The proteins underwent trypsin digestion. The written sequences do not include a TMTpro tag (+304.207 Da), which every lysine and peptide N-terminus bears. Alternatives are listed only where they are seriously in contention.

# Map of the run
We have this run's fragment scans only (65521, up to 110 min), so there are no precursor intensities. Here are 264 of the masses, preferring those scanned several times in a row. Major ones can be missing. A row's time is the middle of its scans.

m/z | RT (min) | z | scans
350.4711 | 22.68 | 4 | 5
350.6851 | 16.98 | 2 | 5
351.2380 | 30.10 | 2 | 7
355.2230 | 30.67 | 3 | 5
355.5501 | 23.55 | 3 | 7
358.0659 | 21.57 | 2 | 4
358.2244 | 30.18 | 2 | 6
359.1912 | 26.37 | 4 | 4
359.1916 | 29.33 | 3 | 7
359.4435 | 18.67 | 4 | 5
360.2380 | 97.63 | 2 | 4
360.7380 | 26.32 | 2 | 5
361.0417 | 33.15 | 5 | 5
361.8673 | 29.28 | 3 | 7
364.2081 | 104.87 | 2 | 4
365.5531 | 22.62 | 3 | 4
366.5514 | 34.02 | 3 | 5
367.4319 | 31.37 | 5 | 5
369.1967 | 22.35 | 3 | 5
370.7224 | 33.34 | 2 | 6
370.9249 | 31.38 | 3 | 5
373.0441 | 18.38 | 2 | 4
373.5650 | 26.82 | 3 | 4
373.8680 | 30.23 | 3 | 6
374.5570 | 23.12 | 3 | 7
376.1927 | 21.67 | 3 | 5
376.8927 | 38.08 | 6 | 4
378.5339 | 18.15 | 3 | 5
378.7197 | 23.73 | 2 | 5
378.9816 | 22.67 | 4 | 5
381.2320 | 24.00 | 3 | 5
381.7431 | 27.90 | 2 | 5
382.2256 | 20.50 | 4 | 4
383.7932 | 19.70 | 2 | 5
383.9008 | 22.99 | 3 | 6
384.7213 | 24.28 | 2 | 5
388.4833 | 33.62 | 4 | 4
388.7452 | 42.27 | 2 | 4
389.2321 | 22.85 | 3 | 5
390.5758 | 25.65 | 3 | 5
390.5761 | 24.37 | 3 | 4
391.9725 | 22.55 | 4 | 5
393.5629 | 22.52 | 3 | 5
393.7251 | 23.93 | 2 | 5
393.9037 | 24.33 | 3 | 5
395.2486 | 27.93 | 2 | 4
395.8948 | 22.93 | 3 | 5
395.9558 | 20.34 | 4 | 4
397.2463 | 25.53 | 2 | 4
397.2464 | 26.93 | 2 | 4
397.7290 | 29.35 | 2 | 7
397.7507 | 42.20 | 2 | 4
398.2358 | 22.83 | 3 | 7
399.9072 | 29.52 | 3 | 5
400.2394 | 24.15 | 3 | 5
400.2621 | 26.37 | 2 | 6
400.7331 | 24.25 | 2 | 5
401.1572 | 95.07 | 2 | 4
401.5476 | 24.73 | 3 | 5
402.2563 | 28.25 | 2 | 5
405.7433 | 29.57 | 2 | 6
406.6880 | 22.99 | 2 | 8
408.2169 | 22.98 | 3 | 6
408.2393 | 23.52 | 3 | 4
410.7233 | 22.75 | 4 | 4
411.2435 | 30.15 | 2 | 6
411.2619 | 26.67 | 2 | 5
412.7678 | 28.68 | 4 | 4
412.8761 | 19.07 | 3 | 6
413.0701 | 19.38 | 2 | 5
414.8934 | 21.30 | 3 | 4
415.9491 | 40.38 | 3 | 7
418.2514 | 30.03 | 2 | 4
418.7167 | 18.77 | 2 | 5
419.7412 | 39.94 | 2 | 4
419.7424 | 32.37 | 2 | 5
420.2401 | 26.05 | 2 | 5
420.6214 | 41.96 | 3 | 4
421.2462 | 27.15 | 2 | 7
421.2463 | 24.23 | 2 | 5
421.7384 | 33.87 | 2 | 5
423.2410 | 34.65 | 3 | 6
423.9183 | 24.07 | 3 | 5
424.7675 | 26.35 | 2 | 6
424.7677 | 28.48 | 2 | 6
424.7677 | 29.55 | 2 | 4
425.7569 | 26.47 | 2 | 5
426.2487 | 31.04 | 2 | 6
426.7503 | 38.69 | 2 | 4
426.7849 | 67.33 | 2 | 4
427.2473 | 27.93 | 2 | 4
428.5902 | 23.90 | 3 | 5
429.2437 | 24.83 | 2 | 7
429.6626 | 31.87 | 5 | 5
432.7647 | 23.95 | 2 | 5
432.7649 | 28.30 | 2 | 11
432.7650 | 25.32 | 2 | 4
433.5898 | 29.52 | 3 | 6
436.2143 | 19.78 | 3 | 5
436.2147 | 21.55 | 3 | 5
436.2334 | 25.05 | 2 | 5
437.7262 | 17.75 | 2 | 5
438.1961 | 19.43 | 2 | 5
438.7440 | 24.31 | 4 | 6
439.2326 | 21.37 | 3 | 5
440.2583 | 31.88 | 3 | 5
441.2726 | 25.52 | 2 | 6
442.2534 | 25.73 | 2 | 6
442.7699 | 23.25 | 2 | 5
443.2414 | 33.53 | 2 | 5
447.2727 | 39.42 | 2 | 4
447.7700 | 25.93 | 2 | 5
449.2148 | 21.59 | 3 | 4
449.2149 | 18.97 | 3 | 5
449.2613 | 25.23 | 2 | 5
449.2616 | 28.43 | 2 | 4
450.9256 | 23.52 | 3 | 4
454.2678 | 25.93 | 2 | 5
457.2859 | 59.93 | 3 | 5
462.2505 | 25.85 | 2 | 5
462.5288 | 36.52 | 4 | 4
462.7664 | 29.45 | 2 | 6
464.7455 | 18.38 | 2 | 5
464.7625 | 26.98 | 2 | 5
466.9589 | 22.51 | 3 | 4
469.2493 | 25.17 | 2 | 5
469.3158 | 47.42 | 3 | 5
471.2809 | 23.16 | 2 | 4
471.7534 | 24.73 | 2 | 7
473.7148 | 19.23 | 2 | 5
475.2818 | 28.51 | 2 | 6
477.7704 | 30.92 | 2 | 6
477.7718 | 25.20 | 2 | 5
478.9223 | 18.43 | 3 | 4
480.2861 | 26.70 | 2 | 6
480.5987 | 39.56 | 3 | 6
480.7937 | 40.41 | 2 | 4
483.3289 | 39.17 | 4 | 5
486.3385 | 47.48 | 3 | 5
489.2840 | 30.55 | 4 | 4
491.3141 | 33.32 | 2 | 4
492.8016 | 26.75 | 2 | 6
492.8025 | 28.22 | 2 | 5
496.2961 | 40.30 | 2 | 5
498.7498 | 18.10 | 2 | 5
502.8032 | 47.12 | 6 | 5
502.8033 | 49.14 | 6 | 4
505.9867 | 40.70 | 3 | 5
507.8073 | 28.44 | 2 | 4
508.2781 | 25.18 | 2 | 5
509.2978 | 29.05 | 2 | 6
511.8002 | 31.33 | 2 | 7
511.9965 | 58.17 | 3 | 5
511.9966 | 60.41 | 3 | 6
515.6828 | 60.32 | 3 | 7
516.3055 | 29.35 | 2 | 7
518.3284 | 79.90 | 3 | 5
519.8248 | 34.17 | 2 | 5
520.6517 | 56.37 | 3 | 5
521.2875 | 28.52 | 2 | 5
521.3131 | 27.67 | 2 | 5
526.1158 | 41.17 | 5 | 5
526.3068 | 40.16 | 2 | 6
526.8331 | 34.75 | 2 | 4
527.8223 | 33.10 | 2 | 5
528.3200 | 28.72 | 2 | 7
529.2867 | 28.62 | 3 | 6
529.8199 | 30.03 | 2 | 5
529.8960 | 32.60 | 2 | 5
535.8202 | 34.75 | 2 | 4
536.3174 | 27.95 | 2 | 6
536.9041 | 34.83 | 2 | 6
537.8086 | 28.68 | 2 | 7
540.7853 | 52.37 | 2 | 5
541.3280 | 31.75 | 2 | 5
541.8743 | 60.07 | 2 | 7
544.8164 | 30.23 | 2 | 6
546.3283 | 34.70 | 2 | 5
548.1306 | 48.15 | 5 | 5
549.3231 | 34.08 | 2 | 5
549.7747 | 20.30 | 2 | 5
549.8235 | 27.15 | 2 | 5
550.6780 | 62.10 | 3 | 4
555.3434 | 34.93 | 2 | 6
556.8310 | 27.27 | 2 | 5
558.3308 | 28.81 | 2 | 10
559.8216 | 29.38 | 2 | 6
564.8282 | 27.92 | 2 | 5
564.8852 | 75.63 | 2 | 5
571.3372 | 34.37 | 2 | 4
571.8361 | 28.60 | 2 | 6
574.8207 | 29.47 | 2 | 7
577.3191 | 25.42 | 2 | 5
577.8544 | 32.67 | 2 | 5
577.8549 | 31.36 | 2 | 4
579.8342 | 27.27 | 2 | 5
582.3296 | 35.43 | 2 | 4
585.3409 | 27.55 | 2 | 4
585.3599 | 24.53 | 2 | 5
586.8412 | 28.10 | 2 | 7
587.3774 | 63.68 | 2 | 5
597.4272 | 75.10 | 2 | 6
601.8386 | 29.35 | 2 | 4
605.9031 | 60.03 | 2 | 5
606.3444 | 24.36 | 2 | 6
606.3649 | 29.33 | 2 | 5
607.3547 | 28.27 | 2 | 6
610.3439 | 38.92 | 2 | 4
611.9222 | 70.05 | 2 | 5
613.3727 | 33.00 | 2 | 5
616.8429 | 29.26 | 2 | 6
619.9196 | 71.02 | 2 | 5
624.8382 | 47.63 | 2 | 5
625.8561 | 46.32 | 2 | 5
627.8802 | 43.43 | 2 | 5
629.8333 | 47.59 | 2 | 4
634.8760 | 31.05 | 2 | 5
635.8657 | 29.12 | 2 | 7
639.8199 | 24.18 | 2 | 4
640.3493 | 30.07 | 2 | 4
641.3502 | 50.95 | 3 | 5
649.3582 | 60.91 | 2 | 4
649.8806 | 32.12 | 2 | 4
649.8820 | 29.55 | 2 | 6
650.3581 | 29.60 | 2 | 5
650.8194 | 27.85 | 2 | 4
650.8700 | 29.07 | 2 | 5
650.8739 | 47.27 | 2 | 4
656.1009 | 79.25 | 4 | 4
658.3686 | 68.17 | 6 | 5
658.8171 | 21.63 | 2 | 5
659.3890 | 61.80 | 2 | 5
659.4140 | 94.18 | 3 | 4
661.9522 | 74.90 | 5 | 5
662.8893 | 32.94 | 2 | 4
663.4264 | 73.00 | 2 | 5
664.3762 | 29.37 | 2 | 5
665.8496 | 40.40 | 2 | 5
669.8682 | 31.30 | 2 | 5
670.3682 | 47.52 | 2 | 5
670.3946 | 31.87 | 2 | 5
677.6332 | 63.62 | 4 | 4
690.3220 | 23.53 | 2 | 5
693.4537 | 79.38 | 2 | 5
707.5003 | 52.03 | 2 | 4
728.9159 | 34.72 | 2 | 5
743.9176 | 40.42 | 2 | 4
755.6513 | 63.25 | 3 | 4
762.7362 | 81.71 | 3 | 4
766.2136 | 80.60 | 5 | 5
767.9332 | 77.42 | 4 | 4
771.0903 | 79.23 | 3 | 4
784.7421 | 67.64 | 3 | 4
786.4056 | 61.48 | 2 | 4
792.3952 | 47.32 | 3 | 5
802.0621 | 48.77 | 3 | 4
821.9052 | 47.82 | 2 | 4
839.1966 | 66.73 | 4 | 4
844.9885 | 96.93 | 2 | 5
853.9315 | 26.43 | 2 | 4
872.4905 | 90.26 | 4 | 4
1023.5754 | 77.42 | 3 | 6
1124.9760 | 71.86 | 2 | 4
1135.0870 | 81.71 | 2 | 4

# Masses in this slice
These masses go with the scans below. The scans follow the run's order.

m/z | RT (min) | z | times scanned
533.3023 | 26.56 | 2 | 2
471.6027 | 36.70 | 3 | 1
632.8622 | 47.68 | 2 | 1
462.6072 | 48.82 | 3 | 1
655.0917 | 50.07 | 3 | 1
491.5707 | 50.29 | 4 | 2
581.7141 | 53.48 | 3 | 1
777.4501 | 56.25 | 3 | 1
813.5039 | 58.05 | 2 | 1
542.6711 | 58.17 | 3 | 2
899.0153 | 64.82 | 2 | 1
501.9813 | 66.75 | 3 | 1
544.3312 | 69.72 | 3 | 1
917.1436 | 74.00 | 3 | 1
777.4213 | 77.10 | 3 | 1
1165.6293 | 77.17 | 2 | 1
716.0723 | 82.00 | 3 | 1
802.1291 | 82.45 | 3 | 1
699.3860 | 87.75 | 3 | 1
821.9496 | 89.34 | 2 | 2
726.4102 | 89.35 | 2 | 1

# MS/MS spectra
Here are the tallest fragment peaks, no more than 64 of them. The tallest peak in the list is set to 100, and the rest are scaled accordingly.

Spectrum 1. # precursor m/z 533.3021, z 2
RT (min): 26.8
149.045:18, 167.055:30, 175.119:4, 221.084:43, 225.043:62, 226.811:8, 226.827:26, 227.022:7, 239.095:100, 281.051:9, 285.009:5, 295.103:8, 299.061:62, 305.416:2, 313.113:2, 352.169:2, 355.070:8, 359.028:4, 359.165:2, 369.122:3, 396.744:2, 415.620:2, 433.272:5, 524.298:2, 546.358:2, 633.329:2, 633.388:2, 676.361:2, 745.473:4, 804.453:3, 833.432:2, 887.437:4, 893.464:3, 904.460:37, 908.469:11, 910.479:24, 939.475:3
Ranking:
1. QLSGNSR: 0.65
Identified fragments: [(175.119, "y1"), (359.165, "y3-NH3"), (433.272, "b1"), (524.298, "prec-H2O++"), (546.358, "b2"), (633.329, "y6"), (633.388, "b3"), (804.453, "b5")]

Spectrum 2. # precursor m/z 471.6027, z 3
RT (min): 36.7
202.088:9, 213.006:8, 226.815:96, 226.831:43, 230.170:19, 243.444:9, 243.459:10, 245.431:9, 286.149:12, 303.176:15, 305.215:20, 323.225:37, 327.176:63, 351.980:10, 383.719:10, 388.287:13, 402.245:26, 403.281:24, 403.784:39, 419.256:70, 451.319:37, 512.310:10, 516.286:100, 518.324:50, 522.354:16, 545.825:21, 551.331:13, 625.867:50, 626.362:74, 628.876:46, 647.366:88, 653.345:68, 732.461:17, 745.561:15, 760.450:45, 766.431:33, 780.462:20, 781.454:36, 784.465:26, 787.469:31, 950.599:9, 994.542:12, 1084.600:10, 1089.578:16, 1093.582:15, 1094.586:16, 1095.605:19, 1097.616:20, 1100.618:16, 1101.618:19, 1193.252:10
Ranking:
1. NVELHNVQR: 0.99
Identified fragments: [(286.149, "y2-NH3"), (303.176, "y2"), (305.215, "tag ion"), (327.176, "y5++"), (383.719, "y6++"), (402.245, "y3"), (419.256, "b1"), (516.286, "y4"), (518.324, "b2"), (647.366, "b3"), (653.345, "y5"), (760.450, "b4"), (766.431, "y6"), (994.542, "y8"), (1093.582, "b7-NH3"), (1094.586, "b7-NH3 isotope")]

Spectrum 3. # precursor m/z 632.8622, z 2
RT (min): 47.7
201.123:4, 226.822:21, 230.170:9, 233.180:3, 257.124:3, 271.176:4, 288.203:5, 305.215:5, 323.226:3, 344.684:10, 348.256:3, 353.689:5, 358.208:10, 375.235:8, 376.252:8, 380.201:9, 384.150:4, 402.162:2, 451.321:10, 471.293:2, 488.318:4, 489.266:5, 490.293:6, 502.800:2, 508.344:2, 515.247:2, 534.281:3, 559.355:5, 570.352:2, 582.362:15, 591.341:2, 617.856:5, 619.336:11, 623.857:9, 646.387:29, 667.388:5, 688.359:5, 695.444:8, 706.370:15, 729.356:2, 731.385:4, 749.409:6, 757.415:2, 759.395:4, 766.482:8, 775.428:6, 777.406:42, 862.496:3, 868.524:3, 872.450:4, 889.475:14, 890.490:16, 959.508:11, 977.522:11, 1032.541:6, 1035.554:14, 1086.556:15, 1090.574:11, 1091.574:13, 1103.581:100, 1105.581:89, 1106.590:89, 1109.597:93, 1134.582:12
Ranking:
1. ANESAISLR: 0.99
Identified fragments: [(271.176, "y2-NH3"), (288.203, "y2"), (305.215, "tag ion"), (348.256, "a1"), (358.208, "y3-NH3"), (375.235, "y3"), (376.252, "b1"), (402.162, "internal NESA"), (471.293, "y4-NH3"), (488.318, "y4"), (490.293, "b2"), (559.355, "y5"), (591.341, "a3"), (619.336, "b3"), (623.857, "prec-H2O++"), (646.387, "y6"), (688.359, "b4-H2O"), (706.370, "b4"), (749.409, "a5"), (757.415, "y7-H2O"), (759.395, "b5-H2O"), (775.428, "y7"), (777.406, "b5"), (862.496, "a6"), (872.450, "y8-NH3"), (889.475, "y8"), (890.490, "b6"), (959.508, "b7-H2O"), (977.522, "b7")]

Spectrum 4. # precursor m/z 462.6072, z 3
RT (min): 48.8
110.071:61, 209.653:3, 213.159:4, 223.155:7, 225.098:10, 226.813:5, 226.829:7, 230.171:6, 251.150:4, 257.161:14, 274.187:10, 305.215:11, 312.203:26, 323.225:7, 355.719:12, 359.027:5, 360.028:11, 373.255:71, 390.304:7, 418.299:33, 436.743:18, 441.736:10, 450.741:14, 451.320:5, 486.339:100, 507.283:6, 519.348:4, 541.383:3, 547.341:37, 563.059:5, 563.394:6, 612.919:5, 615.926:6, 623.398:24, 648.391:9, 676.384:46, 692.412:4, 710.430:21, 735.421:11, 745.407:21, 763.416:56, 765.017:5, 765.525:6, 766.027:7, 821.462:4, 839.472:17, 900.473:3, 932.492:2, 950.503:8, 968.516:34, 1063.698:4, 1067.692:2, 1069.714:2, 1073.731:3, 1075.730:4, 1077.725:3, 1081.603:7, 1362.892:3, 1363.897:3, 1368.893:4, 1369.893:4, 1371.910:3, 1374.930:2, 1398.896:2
Ranking:
1. LEESHIVVR: 0.99
Identified fragments: [(110.071, "imm H"), (213.159, "internal IV"), (223.155, "internal HI-CO"), (225.098, "internal SH"), (251.150, "internal HI"), (257.161, "y2-NH3"), (274.187, "y2"), (305.215, "tag ion"), (312.203, "y5++"), (355.719, "y6++"), (373.255, "y3"), (390.304, "a1"), (418.299, "b1"), (441.736, "b5-H2O++"), (450.741, "b5++"), (486.339, "y4"), (507.283, "b6++"), (519.348, "a2"), (547.341, "b2"), (623.398, "y5"), (648.391, "a3"), (676.384, "b3"), (710.430, "y6"), (735.421, "a4"), (745.407, "b4-H2O"), (763.416, "b4"), (821.462, "y7-H2O"), (839.472, "y7"), (900.473, "b5"), (950.503, "y8-H2O"), (968.516, "y8")]

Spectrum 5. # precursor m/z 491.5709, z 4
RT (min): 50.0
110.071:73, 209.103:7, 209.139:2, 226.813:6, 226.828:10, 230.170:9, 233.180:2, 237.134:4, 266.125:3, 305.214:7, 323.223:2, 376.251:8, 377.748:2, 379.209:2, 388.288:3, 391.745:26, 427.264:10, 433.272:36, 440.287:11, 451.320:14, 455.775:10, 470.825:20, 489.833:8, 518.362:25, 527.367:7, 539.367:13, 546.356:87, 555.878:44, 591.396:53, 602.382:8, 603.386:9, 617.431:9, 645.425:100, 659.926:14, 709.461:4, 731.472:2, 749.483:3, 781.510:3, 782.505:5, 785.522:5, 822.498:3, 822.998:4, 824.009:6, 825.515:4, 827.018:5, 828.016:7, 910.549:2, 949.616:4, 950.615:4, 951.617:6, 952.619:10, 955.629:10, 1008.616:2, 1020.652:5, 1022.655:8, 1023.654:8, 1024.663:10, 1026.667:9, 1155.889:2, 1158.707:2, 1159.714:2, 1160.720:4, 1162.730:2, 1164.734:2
Ranking:
1. AGIVHAGIGKK: 0.99
Identified fragments: [(110.071, "imm H"), (209.103, "internal HA"), (209.139, "internal VH-CO"), (237.134, "internal VH"), (266.125, "internal HAG"), (305.214, "tag ion"), (376.251, "b1"), (379.209, "internal HAGI"), (391.745, "b5++"), (427.264, "b6++"), (433.272, "b2"), (440.287, "y7+++"), (451.320, "y1"), (455.775, "b7++"), (470.825, "y3++"), (518.362, "a3"), (527.367, "y4++"), (546.356, "b3"), (555.878, "y5++"), (591.396, "y6++"), (617.431, "a4"), (645.425, "b4"), (659.926, "y7++"), (709.461, "y8++"), (910.549, "b7")]

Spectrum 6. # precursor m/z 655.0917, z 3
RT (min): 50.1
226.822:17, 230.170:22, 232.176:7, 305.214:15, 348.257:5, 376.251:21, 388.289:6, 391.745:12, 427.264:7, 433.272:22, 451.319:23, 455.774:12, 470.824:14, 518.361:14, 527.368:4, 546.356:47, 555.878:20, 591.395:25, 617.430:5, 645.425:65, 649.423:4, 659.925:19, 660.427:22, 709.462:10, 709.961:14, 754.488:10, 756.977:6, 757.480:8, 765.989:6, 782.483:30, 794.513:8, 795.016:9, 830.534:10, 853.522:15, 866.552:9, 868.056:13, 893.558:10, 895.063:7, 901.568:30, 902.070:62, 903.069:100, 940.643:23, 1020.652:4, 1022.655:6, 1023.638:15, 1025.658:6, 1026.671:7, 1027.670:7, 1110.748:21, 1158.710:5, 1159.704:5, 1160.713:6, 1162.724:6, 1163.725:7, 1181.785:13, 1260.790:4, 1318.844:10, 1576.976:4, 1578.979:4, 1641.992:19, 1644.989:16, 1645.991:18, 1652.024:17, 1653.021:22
The same neutral mass as scan 5, at another charge and at about the same time. Shared peaks include that scan's b7++, y1, y3++, y4++, y5++, y6++, y7++ and y8++.
Ranking:
1. AGIVHAGIGKK: 0.99
Identified fragments: [(305.214, "tag ion"), (348.257, "a1"), (376.251, "b1"), (391.745, "b5++"), (427.264, "b6++"), (433.272, "b2"), (451.319, "y1"), (455.774, "b7++"), (470.824, "y3++"), (518.361, "a3"), (527.368, "y4++"), (546.356, "b3"), (555.878, "y5++"), (591.395, "y6++"), (617.430, "a4"), (645.425, "b4"), (649.423, "prec-NH3+++"), (659.925, "y7++"), (660.427, "y7++ isotope"), (709.462, "y8++"), (709.961, "y8++ isotope"), (754.488, "a5"), (756.977, "b10++"), (757.480, "b10++ isotope"), (782.483, "b5"), (794.513, "y10++"), (795.016, "y10++ isotope"), (853.522, "b6"), (940.643, "y3"), (1110.748, "y5"), (1181.785, "y6"), (1318.844, "y7")]

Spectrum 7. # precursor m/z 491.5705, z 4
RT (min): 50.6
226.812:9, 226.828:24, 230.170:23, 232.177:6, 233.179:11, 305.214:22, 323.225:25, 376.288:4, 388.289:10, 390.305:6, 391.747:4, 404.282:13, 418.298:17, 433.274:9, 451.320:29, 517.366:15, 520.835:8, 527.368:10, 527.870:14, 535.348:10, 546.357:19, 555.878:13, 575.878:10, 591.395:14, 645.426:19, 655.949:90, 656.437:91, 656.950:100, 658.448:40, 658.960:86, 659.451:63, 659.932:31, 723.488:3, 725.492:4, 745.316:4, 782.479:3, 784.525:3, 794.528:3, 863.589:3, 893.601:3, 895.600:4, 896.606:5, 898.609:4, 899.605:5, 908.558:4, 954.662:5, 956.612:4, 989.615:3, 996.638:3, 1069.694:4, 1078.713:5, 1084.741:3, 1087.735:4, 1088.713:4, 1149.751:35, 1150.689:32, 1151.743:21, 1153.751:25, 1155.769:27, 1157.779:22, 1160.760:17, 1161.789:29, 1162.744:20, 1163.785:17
The same neutral mass as scan 6, at another charge. Recurring here: that scan's b4, b5, b5++, y1, y4++, y5++, y6++ and y7++.
Ranking:
1. AGIVHAGIGKK: 0.90
Identified fragments: [(305.214, "tag ion"), (391.747, "b5++"), (433.274, "b2"), (451.320, "y1"), (527.368, "y4++"), (546.357, "b3"), (555.878, "y5++"), (591.395, "y6++"), (645.426, "b4"), (659.932, "y7++"), (782.479, "b5")]

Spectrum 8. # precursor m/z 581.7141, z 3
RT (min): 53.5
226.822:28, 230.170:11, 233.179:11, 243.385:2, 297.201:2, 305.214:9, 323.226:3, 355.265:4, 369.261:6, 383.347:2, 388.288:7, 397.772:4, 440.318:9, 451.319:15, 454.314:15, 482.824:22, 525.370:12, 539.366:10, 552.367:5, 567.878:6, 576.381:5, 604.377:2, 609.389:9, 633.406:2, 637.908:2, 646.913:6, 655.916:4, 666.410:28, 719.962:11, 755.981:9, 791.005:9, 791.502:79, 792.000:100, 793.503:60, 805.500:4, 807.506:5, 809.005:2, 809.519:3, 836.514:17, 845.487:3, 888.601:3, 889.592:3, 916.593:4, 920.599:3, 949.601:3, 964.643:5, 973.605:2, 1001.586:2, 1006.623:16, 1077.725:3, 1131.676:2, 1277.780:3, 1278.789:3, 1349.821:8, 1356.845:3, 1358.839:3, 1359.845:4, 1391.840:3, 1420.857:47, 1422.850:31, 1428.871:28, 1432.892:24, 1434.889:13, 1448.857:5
Ranking:
1. KGLGIGGTK: 0.99
Identified fragments: [(305.214, "tag ion"), (369.261, "b1++"), (397.772, "b2++"), (451.319, "y1"), (454.314, "b3++"), (482.824, "b4++"), (539.366, "b5++"), (552.367, "y2"), (567.878, "b6++"), (609.389, "y3"), (637.908, "b8-H2O++"), (646.913, "b8++"), (666.410, "y4"), (836.514, "y6"), (949.601, "y7"), (964.643, "b4"), (1006.623, "y8"), (1077.725, "b5")]

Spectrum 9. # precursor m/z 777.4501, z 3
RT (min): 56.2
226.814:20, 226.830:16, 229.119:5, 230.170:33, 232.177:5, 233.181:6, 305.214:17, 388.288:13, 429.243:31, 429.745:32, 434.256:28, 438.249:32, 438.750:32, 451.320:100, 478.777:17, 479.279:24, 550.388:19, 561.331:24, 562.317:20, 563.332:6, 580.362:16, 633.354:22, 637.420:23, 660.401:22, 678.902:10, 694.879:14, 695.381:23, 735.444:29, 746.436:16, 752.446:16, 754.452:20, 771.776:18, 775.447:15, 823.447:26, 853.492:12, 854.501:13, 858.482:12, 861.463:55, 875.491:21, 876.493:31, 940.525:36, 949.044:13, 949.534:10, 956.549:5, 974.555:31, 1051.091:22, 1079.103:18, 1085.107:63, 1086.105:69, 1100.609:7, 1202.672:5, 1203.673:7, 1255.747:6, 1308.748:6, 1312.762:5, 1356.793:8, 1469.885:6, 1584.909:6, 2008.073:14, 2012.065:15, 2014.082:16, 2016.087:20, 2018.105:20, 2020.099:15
Ranking:
1. EQALDITKNEEK: 0.50
2. EQALDLTKNEEK: 0.50
I/L variants: identical fragment masses.
Identified fragments (first sequence): [(305.214, "tag ion"), (434.256, "b1"), (451.320, "y1"), (562.317, "b2"), (563.332, "y2-NH3"), (580.362, "y2"), (633.354, "b3"), (678.902, "y6++"), (735.444, "y7++"), (746.436, "b4"), (754.452, "b8++"), (771.776, "prec-NH3+++"), (823.447, "y4"), (861.463, "b5"), (940.525, "b11++"), (949.044, "y11++"), (974.555, "b6"), (1255.747, "y5"), (1356.793, "y6"), (1469.885, "y7"), (1584.909, "y8")]
Further peaks fit a co-eluting peptide: QQVNTVVENASTDSVK (3+, m/z 776.43): y2 550.388, b2 561.331, y3 637.420, b3 660.401, y4 752.446, y5 853.492, b5 875.491, b8 1202.672

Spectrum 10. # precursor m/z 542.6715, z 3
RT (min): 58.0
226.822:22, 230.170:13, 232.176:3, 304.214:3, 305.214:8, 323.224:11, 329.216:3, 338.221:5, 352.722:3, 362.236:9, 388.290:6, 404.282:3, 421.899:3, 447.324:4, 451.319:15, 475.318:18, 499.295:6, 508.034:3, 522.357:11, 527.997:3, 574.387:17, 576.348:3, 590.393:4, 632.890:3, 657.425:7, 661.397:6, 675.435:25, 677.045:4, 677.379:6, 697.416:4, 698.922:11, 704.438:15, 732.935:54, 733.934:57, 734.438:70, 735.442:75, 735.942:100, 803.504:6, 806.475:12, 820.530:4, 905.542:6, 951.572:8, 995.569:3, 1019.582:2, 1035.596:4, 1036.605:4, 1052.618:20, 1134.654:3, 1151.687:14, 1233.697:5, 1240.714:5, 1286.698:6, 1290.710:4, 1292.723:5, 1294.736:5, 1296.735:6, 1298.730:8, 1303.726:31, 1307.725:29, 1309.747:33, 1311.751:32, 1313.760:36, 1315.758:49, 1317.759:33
Ranking:
1. GLVTMVNKR: 0.99
Identified fragments: [(304.214, "y2++"), (305.214, "tag ion"), (352.722, "y3-NH3++"), (362.236, "b1"), (447.324, "a2"), (475.318, "b2"), (574.387, "b3"), (576.348, "y7++"), (590.393, "y2-NH3"), (632.890, "y8++"), (657.425, "b4-H2O"), (675.435, "b4"), (704.438, "y3-NH3"), (803.504, "y4-NH3"), (806.475, "b5"), (820.530, "y4"), (905.542, "b6"), (951.572, "y5"), (1019.582, "b7"), (1035.596, "y6-NH3"), (1036.605, "y6-NH3 isotope"), (1052.618, "y6"), (1134.654, "y7-NH3"), (1151.687, "y7")]

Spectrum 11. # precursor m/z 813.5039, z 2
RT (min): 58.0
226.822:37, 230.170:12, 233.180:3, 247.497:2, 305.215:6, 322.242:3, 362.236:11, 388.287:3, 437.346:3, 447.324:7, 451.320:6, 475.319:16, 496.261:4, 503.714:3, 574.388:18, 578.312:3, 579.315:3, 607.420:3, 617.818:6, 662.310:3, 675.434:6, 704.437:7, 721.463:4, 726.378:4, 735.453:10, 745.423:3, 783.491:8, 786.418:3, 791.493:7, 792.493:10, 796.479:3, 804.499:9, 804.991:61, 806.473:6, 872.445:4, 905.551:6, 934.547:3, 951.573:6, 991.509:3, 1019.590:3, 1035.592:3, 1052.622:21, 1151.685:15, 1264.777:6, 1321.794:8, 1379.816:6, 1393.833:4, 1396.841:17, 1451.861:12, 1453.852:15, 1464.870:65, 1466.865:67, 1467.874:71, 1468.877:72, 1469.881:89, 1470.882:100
Same neutral mass as scan 10, in a different charge state and at about the same time. Shared peaks include scan 10's b3, b4, b5, b6, b7, y5, y6 and y7.
Ranking:
1. GLVTMVNKR: 0.99
Identified fragments: [(305.215, "tag ion"), (362.236, "b1"), (447.324, "a2"), (475.319, "b2"), (574.388, "b3"), (607.420, "y2"), (675.434, "b4"), (704.437, "y3-NH3"), (721.463, "y3"), (804.499, "prec-H2O++"), (804.991, "prec-NH3++"), (806.473, "b5"), (905.551, "b6"), (934.547, "y5-NH3"), (951.573, "y5"), (1019.590, "b7"), (1035.592, "y6-NH3"), (1052.622, "y6"), (1151.685, "y7"), (1264.777, "y8")]

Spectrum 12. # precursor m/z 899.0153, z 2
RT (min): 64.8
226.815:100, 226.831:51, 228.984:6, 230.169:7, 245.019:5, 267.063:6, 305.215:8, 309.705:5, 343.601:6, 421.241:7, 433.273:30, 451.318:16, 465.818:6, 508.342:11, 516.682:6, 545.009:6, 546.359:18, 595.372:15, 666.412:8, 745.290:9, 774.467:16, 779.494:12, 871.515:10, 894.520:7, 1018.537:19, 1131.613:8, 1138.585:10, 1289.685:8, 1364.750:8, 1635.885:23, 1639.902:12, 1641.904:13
Ranking:
1. QIIDEDLASGK: 0.99
Identified fragments: [(305.215, "tag ion"), (433.273, "b1"), (451.318, "y1"), (508.342, "y2"), (546.359, "b2"), (595.372, "y3"), (666.412, "y4"), (774.467, "b4"), (779.494, "y5"), (894.520, "y6"), (1018.537, "b6"), (1131.613, "b7"), (1138.585, "y8"), (1289.685, "b9"), (1364.750, "y10")]

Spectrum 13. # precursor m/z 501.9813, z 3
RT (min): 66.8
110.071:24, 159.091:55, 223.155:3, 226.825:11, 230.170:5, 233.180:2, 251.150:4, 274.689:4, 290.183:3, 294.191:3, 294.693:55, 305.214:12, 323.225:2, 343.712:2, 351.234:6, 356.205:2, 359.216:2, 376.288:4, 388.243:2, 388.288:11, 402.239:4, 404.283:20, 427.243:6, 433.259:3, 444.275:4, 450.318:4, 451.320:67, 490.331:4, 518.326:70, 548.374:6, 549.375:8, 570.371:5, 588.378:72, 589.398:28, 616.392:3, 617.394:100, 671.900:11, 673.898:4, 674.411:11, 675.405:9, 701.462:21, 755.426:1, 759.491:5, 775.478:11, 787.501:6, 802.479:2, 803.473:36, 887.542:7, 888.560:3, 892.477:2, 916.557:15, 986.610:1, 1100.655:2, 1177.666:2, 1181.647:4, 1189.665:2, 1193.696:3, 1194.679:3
Ranking:
1. VNVWLHK: 0.99
Identified fragments: [(110.071, "imm H"), (159.091, "imm W"), (223.155, "internal LH-CO"), (251.150, "internal LH"), (294.693, "y2++"), (305.214, "tag ion"), (351.234, "y3++"), (376.288, "a1"), (404.283, "b1"), (444.275, "y4++"), (451.320, "y1"), (490.331, "a2"), (518.326, "b2"), (570.371, "y2-H2O"), (588.378, "y2"), (589.398, "a3"), (617.394, "b3"), (701.462, "y3"), (775.478, "a4"), (803.473, "b4"), (887.542, "y4"), (888.560, "a5"), (916.557, "b5"), (986.610, "y5"), (1100.655, "y6")]

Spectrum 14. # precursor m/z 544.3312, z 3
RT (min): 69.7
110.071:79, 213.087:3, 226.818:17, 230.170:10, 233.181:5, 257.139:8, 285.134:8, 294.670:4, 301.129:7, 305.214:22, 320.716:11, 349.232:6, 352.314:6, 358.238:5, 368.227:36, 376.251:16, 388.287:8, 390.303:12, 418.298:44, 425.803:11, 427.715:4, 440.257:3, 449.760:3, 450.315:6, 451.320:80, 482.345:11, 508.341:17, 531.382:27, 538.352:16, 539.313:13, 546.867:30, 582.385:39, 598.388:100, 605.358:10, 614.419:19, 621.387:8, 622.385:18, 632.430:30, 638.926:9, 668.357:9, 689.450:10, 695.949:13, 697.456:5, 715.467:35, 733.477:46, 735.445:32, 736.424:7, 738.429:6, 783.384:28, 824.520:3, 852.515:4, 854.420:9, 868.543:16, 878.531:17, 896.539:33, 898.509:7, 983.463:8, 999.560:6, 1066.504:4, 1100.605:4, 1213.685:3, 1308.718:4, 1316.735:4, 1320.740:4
Ranking:
1. ILTTYHFK: 0.99
Identified fragments: [(110.071, "imm H"), (257.139, "internal HF-CO"), (285.134, "internal HF"), (301.129, "internal YH"), (305.214, "tag ion"), (368.227, "y3++"), (390.303, "a1"), (418.298, "b1"), (449.760, "y4++"), (451.320, "y1"), (531.382, "b2"), (598.388, "y2"), (614.419, "b3-H2O"), (632.430, "b3"), (715.467, "b4-H2O"), (733.477, "b4"), (735.445, "y3"), (868.543, "a5"), (878.531, "b5-H2O"), (896.539, "b5"), (898.509, "y4"), (999.560, "y5"), (1100.605, "y6"), (1213.685, "y7")]

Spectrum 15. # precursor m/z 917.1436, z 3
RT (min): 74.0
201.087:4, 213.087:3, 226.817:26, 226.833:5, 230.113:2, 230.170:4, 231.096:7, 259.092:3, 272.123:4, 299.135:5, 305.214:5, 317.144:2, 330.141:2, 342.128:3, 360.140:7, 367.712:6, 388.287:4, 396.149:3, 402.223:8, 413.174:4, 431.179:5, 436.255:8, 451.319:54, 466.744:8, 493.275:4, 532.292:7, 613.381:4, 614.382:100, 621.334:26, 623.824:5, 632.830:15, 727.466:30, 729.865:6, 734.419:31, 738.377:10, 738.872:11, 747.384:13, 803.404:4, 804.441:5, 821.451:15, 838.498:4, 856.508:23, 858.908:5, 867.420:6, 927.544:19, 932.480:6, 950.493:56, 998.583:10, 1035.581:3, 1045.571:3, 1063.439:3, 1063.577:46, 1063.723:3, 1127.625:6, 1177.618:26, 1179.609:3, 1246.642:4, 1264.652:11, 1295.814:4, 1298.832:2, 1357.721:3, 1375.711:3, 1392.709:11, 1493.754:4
Ranking:
1. MGQISEINSQTEEAAEIYK: 0.99
Identified fragments: [(201.087, "internal EA"), (213.087, "internal TE-H2O"), (230.113, "internal QT"), (231.096, "internal TE"), (259.092, "internal EE"), (272.123, "internal EAA"), (299.135, "internal SQT-H2O"), (305.214, "tag ion"), (317.144, "internal SQT"), (330.141, "internal NSQ"), (342.128, "internal TEE-H2O"), (360.140, "internal TEE"), (431.179, "internal TEEA"), (436.255, "b1"), (451.319, "y1"), (493.275, "b2"), (614.382, "y2"), (621.334, "b3"), (727.466, "y3"), (734.419, "b4"), (821.451, "b5"), (838.498, "y4-H2O"), (856.508, "y4"), (927.544, "y5"), (932.480, "b6-H2O"), (950.493, "b6"), (998.583, "y6"), (1035.581, "a7"), (1045.571, "b7-H2O"), (1063.577, "b7"), (1127.625, "y7"), (1177.618, "b8"), (1246.642, "b9-H2O"), (1264.652, "b9"), (1357.721, "y9"), (1392.709, "b10"), (1493.754, "b11")]

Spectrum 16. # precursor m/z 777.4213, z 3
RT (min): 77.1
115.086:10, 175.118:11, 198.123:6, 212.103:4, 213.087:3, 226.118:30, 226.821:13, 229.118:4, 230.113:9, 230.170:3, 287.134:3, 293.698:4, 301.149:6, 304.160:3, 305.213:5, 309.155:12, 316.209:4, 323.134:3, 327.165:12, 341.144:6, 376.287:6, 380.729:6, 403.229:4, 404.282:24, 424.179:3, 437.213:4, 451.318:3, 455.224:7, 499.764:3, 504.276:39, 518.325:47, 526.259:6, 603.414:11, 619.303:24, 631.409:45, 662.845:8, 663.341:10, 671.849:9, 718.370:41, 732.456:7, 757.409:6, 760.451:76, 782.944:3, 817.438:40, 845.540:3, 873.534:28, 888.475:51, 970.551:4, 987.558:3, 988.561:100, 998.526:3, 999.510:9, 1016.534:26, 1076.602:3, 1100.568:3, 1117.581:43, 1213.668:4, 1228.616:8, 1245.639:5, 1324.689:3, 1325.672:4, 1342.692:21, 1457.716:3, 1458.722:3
Ranking:
1. VNIEIDPQTQAVVDTVER: 0.99
Identified fragments: [(175.118, "y1"), (198.123, "internal PQ-CO"), (212.103, "internal QT-H2O"), (213.087, "internal DP"), (226.118, "internal PQ"), (229.118, "internal ID"), (230.113, "internal QT"), (287.134, "y2-NH3"), (301.149, "y5-H2O++"), (304.160, "y2"), (305.213, "tag ion"), (309.155, "internal PQT-H2O"), (327.165, "internal PQT"), (341.144, "internal DPQ"), (376.287, "a1"), (403.229, "y3"), (404.282, "b1"), (455.224, "internal PQTQ"), (499.764, "y9-H2O++"), (504.276, "y4"), (518.325, "b2"), (526.259, "internal PQTQA"), (603.414, "a3"), (619.303, "y5"), (631.409, "b3"), (662.845, "y12-H2O++"), (663.341, "y12-NH3++"), (671.849, "y12++"), (718.370, "y6"), (732.456, "a4"), (760.451, "b4"), (817.438, "y7"), (845.540, "a5"), (873.534, "b5"), (888.475, "y8"), (970.551, "b6-H2O"), (988.561, "b6"), (998.526, "y9-H2O"), (999.510, "y9-NH3"), (1016.534, "y9"), (1117.581, "y10"), (1213.668, "b8"), (1228.616, "y11-NH3"), (1245.639, "y11"), (1324.689, "y12-H2O"), (1325.672, "y12-NH3"), (1342.692, "y12"), (1457.716, "y13"), (1458.722, "y13 isotope")]

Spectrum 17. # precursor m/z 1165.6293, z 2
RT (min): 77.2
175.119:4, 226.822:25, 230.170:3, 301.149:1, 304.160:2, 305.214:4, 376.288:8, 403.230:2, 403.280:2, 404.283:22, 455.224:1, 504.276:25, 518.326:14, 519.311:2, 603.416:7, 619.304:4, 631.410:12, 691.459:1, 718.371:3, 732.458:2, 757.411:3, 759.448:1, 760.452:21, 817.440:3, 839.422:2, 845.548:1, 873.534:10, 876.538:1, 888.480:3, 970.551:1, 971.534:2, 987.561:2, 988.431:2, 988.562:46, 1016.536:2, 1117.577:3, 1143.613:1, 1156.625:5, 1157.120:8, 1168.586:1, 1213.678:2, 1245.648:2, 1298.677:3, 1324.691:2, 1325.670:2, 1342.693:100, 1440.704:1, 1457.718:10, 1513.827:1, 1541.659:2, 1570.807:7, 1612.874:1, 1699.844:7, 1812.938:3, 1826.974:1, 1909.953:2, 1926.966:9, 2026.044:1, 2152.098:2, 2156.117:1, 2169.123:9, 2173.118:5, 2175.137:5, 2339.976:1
The same neutral mass as scan 16, at another charge and at about the same time. Shared peaks include that scan's y6, y7, y8, y9, y10, y11, y12 and y13.
Ranking:
1. VNIEIDPQTQAVVDTVER: 0.99
Identified fragments: [(175.119, "y1"), (301.149, "internal TQA"), (304.160, "y2"), (305.214, "tag ion"), (376.288, "a1"), (403.230, "y3"), (404.283, "b1"), (455.224, "internal PQTQ"), (504.276, "y4"), (518.326, "b2"), (603.416, "a3"), (619.304, "y5"), (631.410, "b3"), (718.371, "y6"), (732.458, "a4"), (760.452, "b4"), (817.440, "y7"), (873.534, "b5"), (888.480, "y8"), (970.551, "b6-H2O"), (971.534, "b6-NH3"), (988.562, "b6"), (1016.536, "y9"), (1117.577, "y10"), (1156.625, "prec-H2O++"), (1157.120, "prec-NH3++"), (1213.678, "b8"), (1245.648, "y11"), (1324.691, "y12-H2O"), (1325.670, "y12-NH3"), (1342.693, "y12"), (1440.704, "y13-NH3"), (1457.718, "y13"), (1513.827, "b11"), (1570.807, "y14"), (1612.874, "b12"), (1699.844, "y15"), (1812.938, "y16"), (1826.974, "b14"), (1909.953, "y17-NH3"), (1926.966, "y17"), (2156.117, "b17")]

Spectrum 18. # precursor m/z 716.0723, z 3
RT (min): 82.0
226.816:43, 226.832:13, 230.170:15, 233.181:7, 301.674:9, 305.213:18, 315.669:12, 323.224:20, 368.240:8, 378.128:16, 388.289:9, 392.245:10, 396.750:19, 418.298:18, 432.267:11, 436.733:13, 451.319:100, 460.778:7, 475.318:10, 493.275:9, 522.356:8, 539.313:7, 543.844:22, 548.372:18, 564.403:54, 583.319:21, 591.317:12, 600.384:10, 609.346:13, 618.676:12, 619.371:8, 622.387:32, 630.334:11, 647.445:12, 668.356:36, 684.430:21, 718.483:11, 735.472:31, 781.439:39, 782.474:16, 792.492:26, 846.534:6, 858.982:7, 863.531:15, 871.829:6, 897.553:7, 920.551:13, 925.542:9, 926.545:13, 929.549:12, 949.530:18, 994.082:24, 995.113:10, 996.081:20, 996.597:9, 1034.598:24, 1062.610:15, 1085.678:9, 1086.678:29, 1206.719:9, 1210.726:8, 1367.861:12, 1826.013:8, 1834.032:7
Ranking:
1. IGFLGAGNMAQAM(ox)IK: 0.95
Identified fragments: [(305.213, "tag ion"), (418.298, "b1"), (451.319, "y1"), (475.318, "b2"), (564.403, "y2"), (622.387, "b3"), (647.445, "y3-CH4SO"), (735.472, "b4"), (782.474, "y4"), (792.492, "b5"), (846.534, "y5-CH4SO"), (863.531, "b6"), (920.551, "b7"), (1034.598, "b8")]

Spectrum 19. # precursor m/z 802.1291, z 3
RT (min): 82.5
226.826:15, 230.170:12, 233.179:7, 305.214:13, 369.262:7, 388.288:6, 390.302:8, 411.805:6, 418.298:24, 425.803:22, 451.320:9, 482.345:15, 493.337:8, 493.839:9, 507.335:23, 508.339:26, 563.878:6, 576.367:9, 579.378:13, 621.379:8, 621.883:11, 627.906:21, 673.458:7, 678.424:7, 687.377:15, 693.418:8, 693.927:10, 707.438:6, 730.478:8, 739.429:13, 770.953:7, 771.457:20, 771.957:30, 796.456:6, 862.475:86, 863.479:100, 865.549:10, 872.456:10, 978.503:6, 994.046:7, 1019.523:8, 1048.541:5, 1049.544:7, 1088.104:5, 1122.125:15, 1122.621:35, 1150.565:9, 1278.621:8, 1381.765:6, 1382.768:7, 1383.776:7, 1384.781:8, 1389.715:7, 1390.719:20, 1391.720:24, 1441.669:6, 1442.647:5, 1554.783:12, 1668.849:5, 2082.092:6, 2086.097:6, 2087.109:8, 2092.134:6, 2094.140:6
Ranking:
1. KLLYQMFANPTVTNR: 0.99
Identified fragments: [(305.214, "tag ion"), (369.262, "b1++"), (425.803, "b2++"), (482.345, "b3++"), (563.878, "b4++"), (627.906, "b5++"), (687.377, "y6"), (796.456, "prec-NH3+++"), (872.456, "y8"), (1019.523, "y9"), (1150.565, "y10"), (1278.621, "y11"), (1554.783, "y13")]

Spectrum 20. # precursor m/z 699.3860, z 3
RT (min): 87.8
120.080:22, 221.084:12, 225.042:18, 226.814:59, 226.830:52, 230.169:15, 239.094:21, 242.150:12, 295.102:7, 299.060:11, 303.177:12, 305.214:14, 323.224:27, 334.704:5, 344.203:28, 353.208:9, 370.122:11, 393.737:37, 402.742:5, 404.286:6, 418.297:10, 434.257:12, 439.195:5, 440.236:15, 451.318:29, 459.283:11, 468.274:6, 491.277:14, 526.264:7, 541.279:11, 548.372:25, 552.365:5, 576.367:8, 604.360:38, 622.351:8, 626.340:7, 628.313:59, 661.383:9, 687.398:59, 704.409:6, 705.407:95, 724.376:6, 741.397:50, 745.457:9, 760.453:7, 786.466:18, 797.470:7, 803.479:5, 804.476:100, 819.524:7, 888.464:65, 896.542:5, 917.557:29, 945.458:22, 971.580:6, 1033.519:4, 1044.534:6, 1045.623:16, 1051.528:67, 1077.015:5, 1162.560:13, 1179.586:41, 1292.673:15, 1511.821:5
Ranking:
1. EGLTVIQYFISTHGAR: 0.99
Identified fragments: [(120.080, "imm F"), (242.150, "internal IQ"), (303.177, "y3"), (305.214, "tag ion"), (434.257, "b1"), (439.195, "internal QYF"), (440.236, "y4"), (491.277, "b2"), (526.264, "y9++"), (541.279, "y5"), (576.367, "a3"), (604.360, "b3"), (628.313, "y6"), (687.398, "b4-H2O"), (705.407, "b4"), (724.376, "y7-NH3"), (741.397, "y7"), (786.466, "b5-H2O"), (804.476, "b5"), (888.464, "y8"), (917.557, "b6"), (1033.519, "y9-H2O"), (1045.623, "b7"), (1051.528, "y9"), (1162.560, "y10-NH3"), (1179.586, "y10"), (1292.673, "y11")]

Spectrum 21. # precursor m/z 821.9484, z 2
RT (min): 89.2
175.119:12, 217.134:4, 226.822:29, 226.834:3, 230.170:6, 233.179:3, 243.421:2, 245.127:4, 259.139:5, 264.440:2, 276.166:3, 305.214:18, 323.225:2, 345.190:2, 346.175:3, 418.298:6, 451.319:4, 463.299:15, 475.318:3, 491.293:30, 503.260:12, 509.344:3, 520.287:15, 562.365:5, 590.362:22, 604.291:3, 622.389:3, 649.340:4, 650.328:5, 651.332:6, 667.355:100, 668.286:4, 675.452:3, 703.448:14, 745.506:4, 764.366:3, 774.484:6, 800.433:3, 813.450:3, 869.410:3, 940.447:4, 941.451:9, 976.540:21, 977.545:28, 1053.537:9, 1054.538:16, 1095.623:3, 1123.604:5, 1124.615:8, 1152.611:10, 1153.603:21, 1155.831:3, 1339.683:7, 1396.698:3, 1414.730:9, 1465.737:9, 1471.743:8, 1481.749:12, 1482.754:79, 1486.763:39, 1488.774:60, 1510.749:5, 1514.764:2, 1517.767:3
Ranking:
1. WVLASDFPFTR: 0.99
Identified fragments: [(175.119, "y1"), (217.134, "internal FP-CO"), (245.127, "internal FP"), (259.139, "y2-NH3"), (276.166, "y2"), (305.214, "tag ion"), (346.175, "internal PFT"), (463.299, "a1"), (491.293, "b1"), (503.260, "y4-NH3"), (520.287, "y4"), (562.365, "a2"), (590.362, "b2"), (649.340, "y5-H2O"), (650.328, "y5-NH3"), (667.355, "y5"), (675.452, "a3"), (703.448, "b3"), (764.366, "y6-H2O"), (774.484, "b4"), (869.410, "y7"), (940.447, "y8"), (976.540, "b6"), (1053.537, "y9"), (1123.604, "b7"), (1152.611, "y10")]

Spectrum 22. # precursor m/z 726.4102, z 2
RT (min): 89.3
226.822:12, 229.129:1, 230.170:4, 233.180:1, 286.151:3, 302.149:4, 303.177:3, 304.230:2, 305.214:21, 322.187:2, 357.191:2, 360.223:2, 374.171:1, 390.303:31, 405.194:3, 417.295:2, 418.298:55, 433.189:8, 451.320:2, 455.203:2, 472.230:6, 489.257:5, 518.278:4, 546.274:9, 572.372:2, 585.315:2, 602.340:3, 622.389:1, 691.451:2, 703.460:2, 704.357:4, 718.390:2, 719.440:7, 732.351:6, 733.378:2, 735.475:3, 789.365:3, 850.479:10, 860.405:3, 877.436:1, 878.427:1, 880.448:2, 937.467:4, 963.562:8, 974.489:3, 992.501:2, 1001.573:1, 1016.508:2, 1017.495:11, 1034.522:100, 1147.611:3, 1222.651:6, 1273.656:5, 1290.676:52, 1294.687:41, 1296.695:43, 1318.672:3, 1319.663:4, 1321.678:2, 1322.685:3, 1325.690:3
Ranking:
1. IPGFMLWGAR: 0.99
Identified fragments: [(229.129, "y2-NH3"), (286.151, "y3-NH3"), (302.149, "internal PGF"), (303.177, "y3"), (305.214, "tag ion"), (357.191, "internal LWG"), (390.303, "a1"), (418.298, "b1"), (433.189, "internal PGFM"), (472.230, "y4-NH3"), (489.257, "y4"), (546.274, "internal PGFML"), (572.372, "b3"), (585.315, "y5-NH3"), (602.340, "y5"), (719.440, "b4"), (732.351, "internal PGFMLW"), (733.378, "y6"), (850.479, "b5"), (880.448, "y7"), (937.467, "y8"), (963.562, "b6"), (1017.495, "y9-NH3"), (1034.522, "y9")]
Further peaks fit a co-eluting peptide: FGLIPEFIGR (2+, m/z 726.93): b3 622.389, y6 718.390, b4 735.475, y9 1001.573

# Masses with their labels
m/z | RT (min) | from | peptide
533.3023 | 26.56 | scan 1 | QLSGNSR (uncertain)
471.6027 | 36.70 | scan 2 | NVELHNVQR
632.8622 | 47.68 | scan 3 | ANESAISLR
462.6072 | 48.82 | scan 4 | LEESHIVVR
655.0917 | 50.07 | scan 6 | AGIVHAGIGKK
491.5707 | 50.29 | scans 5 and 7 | AGIVHAGIGKK
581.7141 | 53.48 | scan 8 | KGLGIGGTK
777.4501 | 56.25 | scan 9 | EQALDITKNEEK (I or L uncertain)
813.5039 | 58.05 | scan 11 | GLVTMVNKR
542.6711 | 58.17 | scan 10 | GLVTMVNKR
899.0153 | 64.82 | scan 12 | QIIDEDLASGK
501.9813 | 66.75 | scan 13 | VNVWLHK
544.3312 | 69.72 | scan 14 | ILTTYHFK
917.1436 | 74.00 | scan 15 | MGQISEINSQTEEAAEIYK
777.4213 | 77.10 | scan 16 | VNIEIDPQTQAVVDTVER
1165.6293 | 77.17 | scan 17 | VNIEIDPQTQAVVDTVER
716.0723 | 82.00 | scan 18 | IGFLGAGNMAQAM(ox)IK
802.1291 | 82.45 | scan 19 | KLLYQMFANPTVTNR
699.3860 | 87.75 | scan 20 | EGLTVIQYFISTHGAR
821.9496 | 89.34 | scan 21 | WVLASDFPFTR
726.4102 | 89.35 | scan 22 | IPGFMLWGAR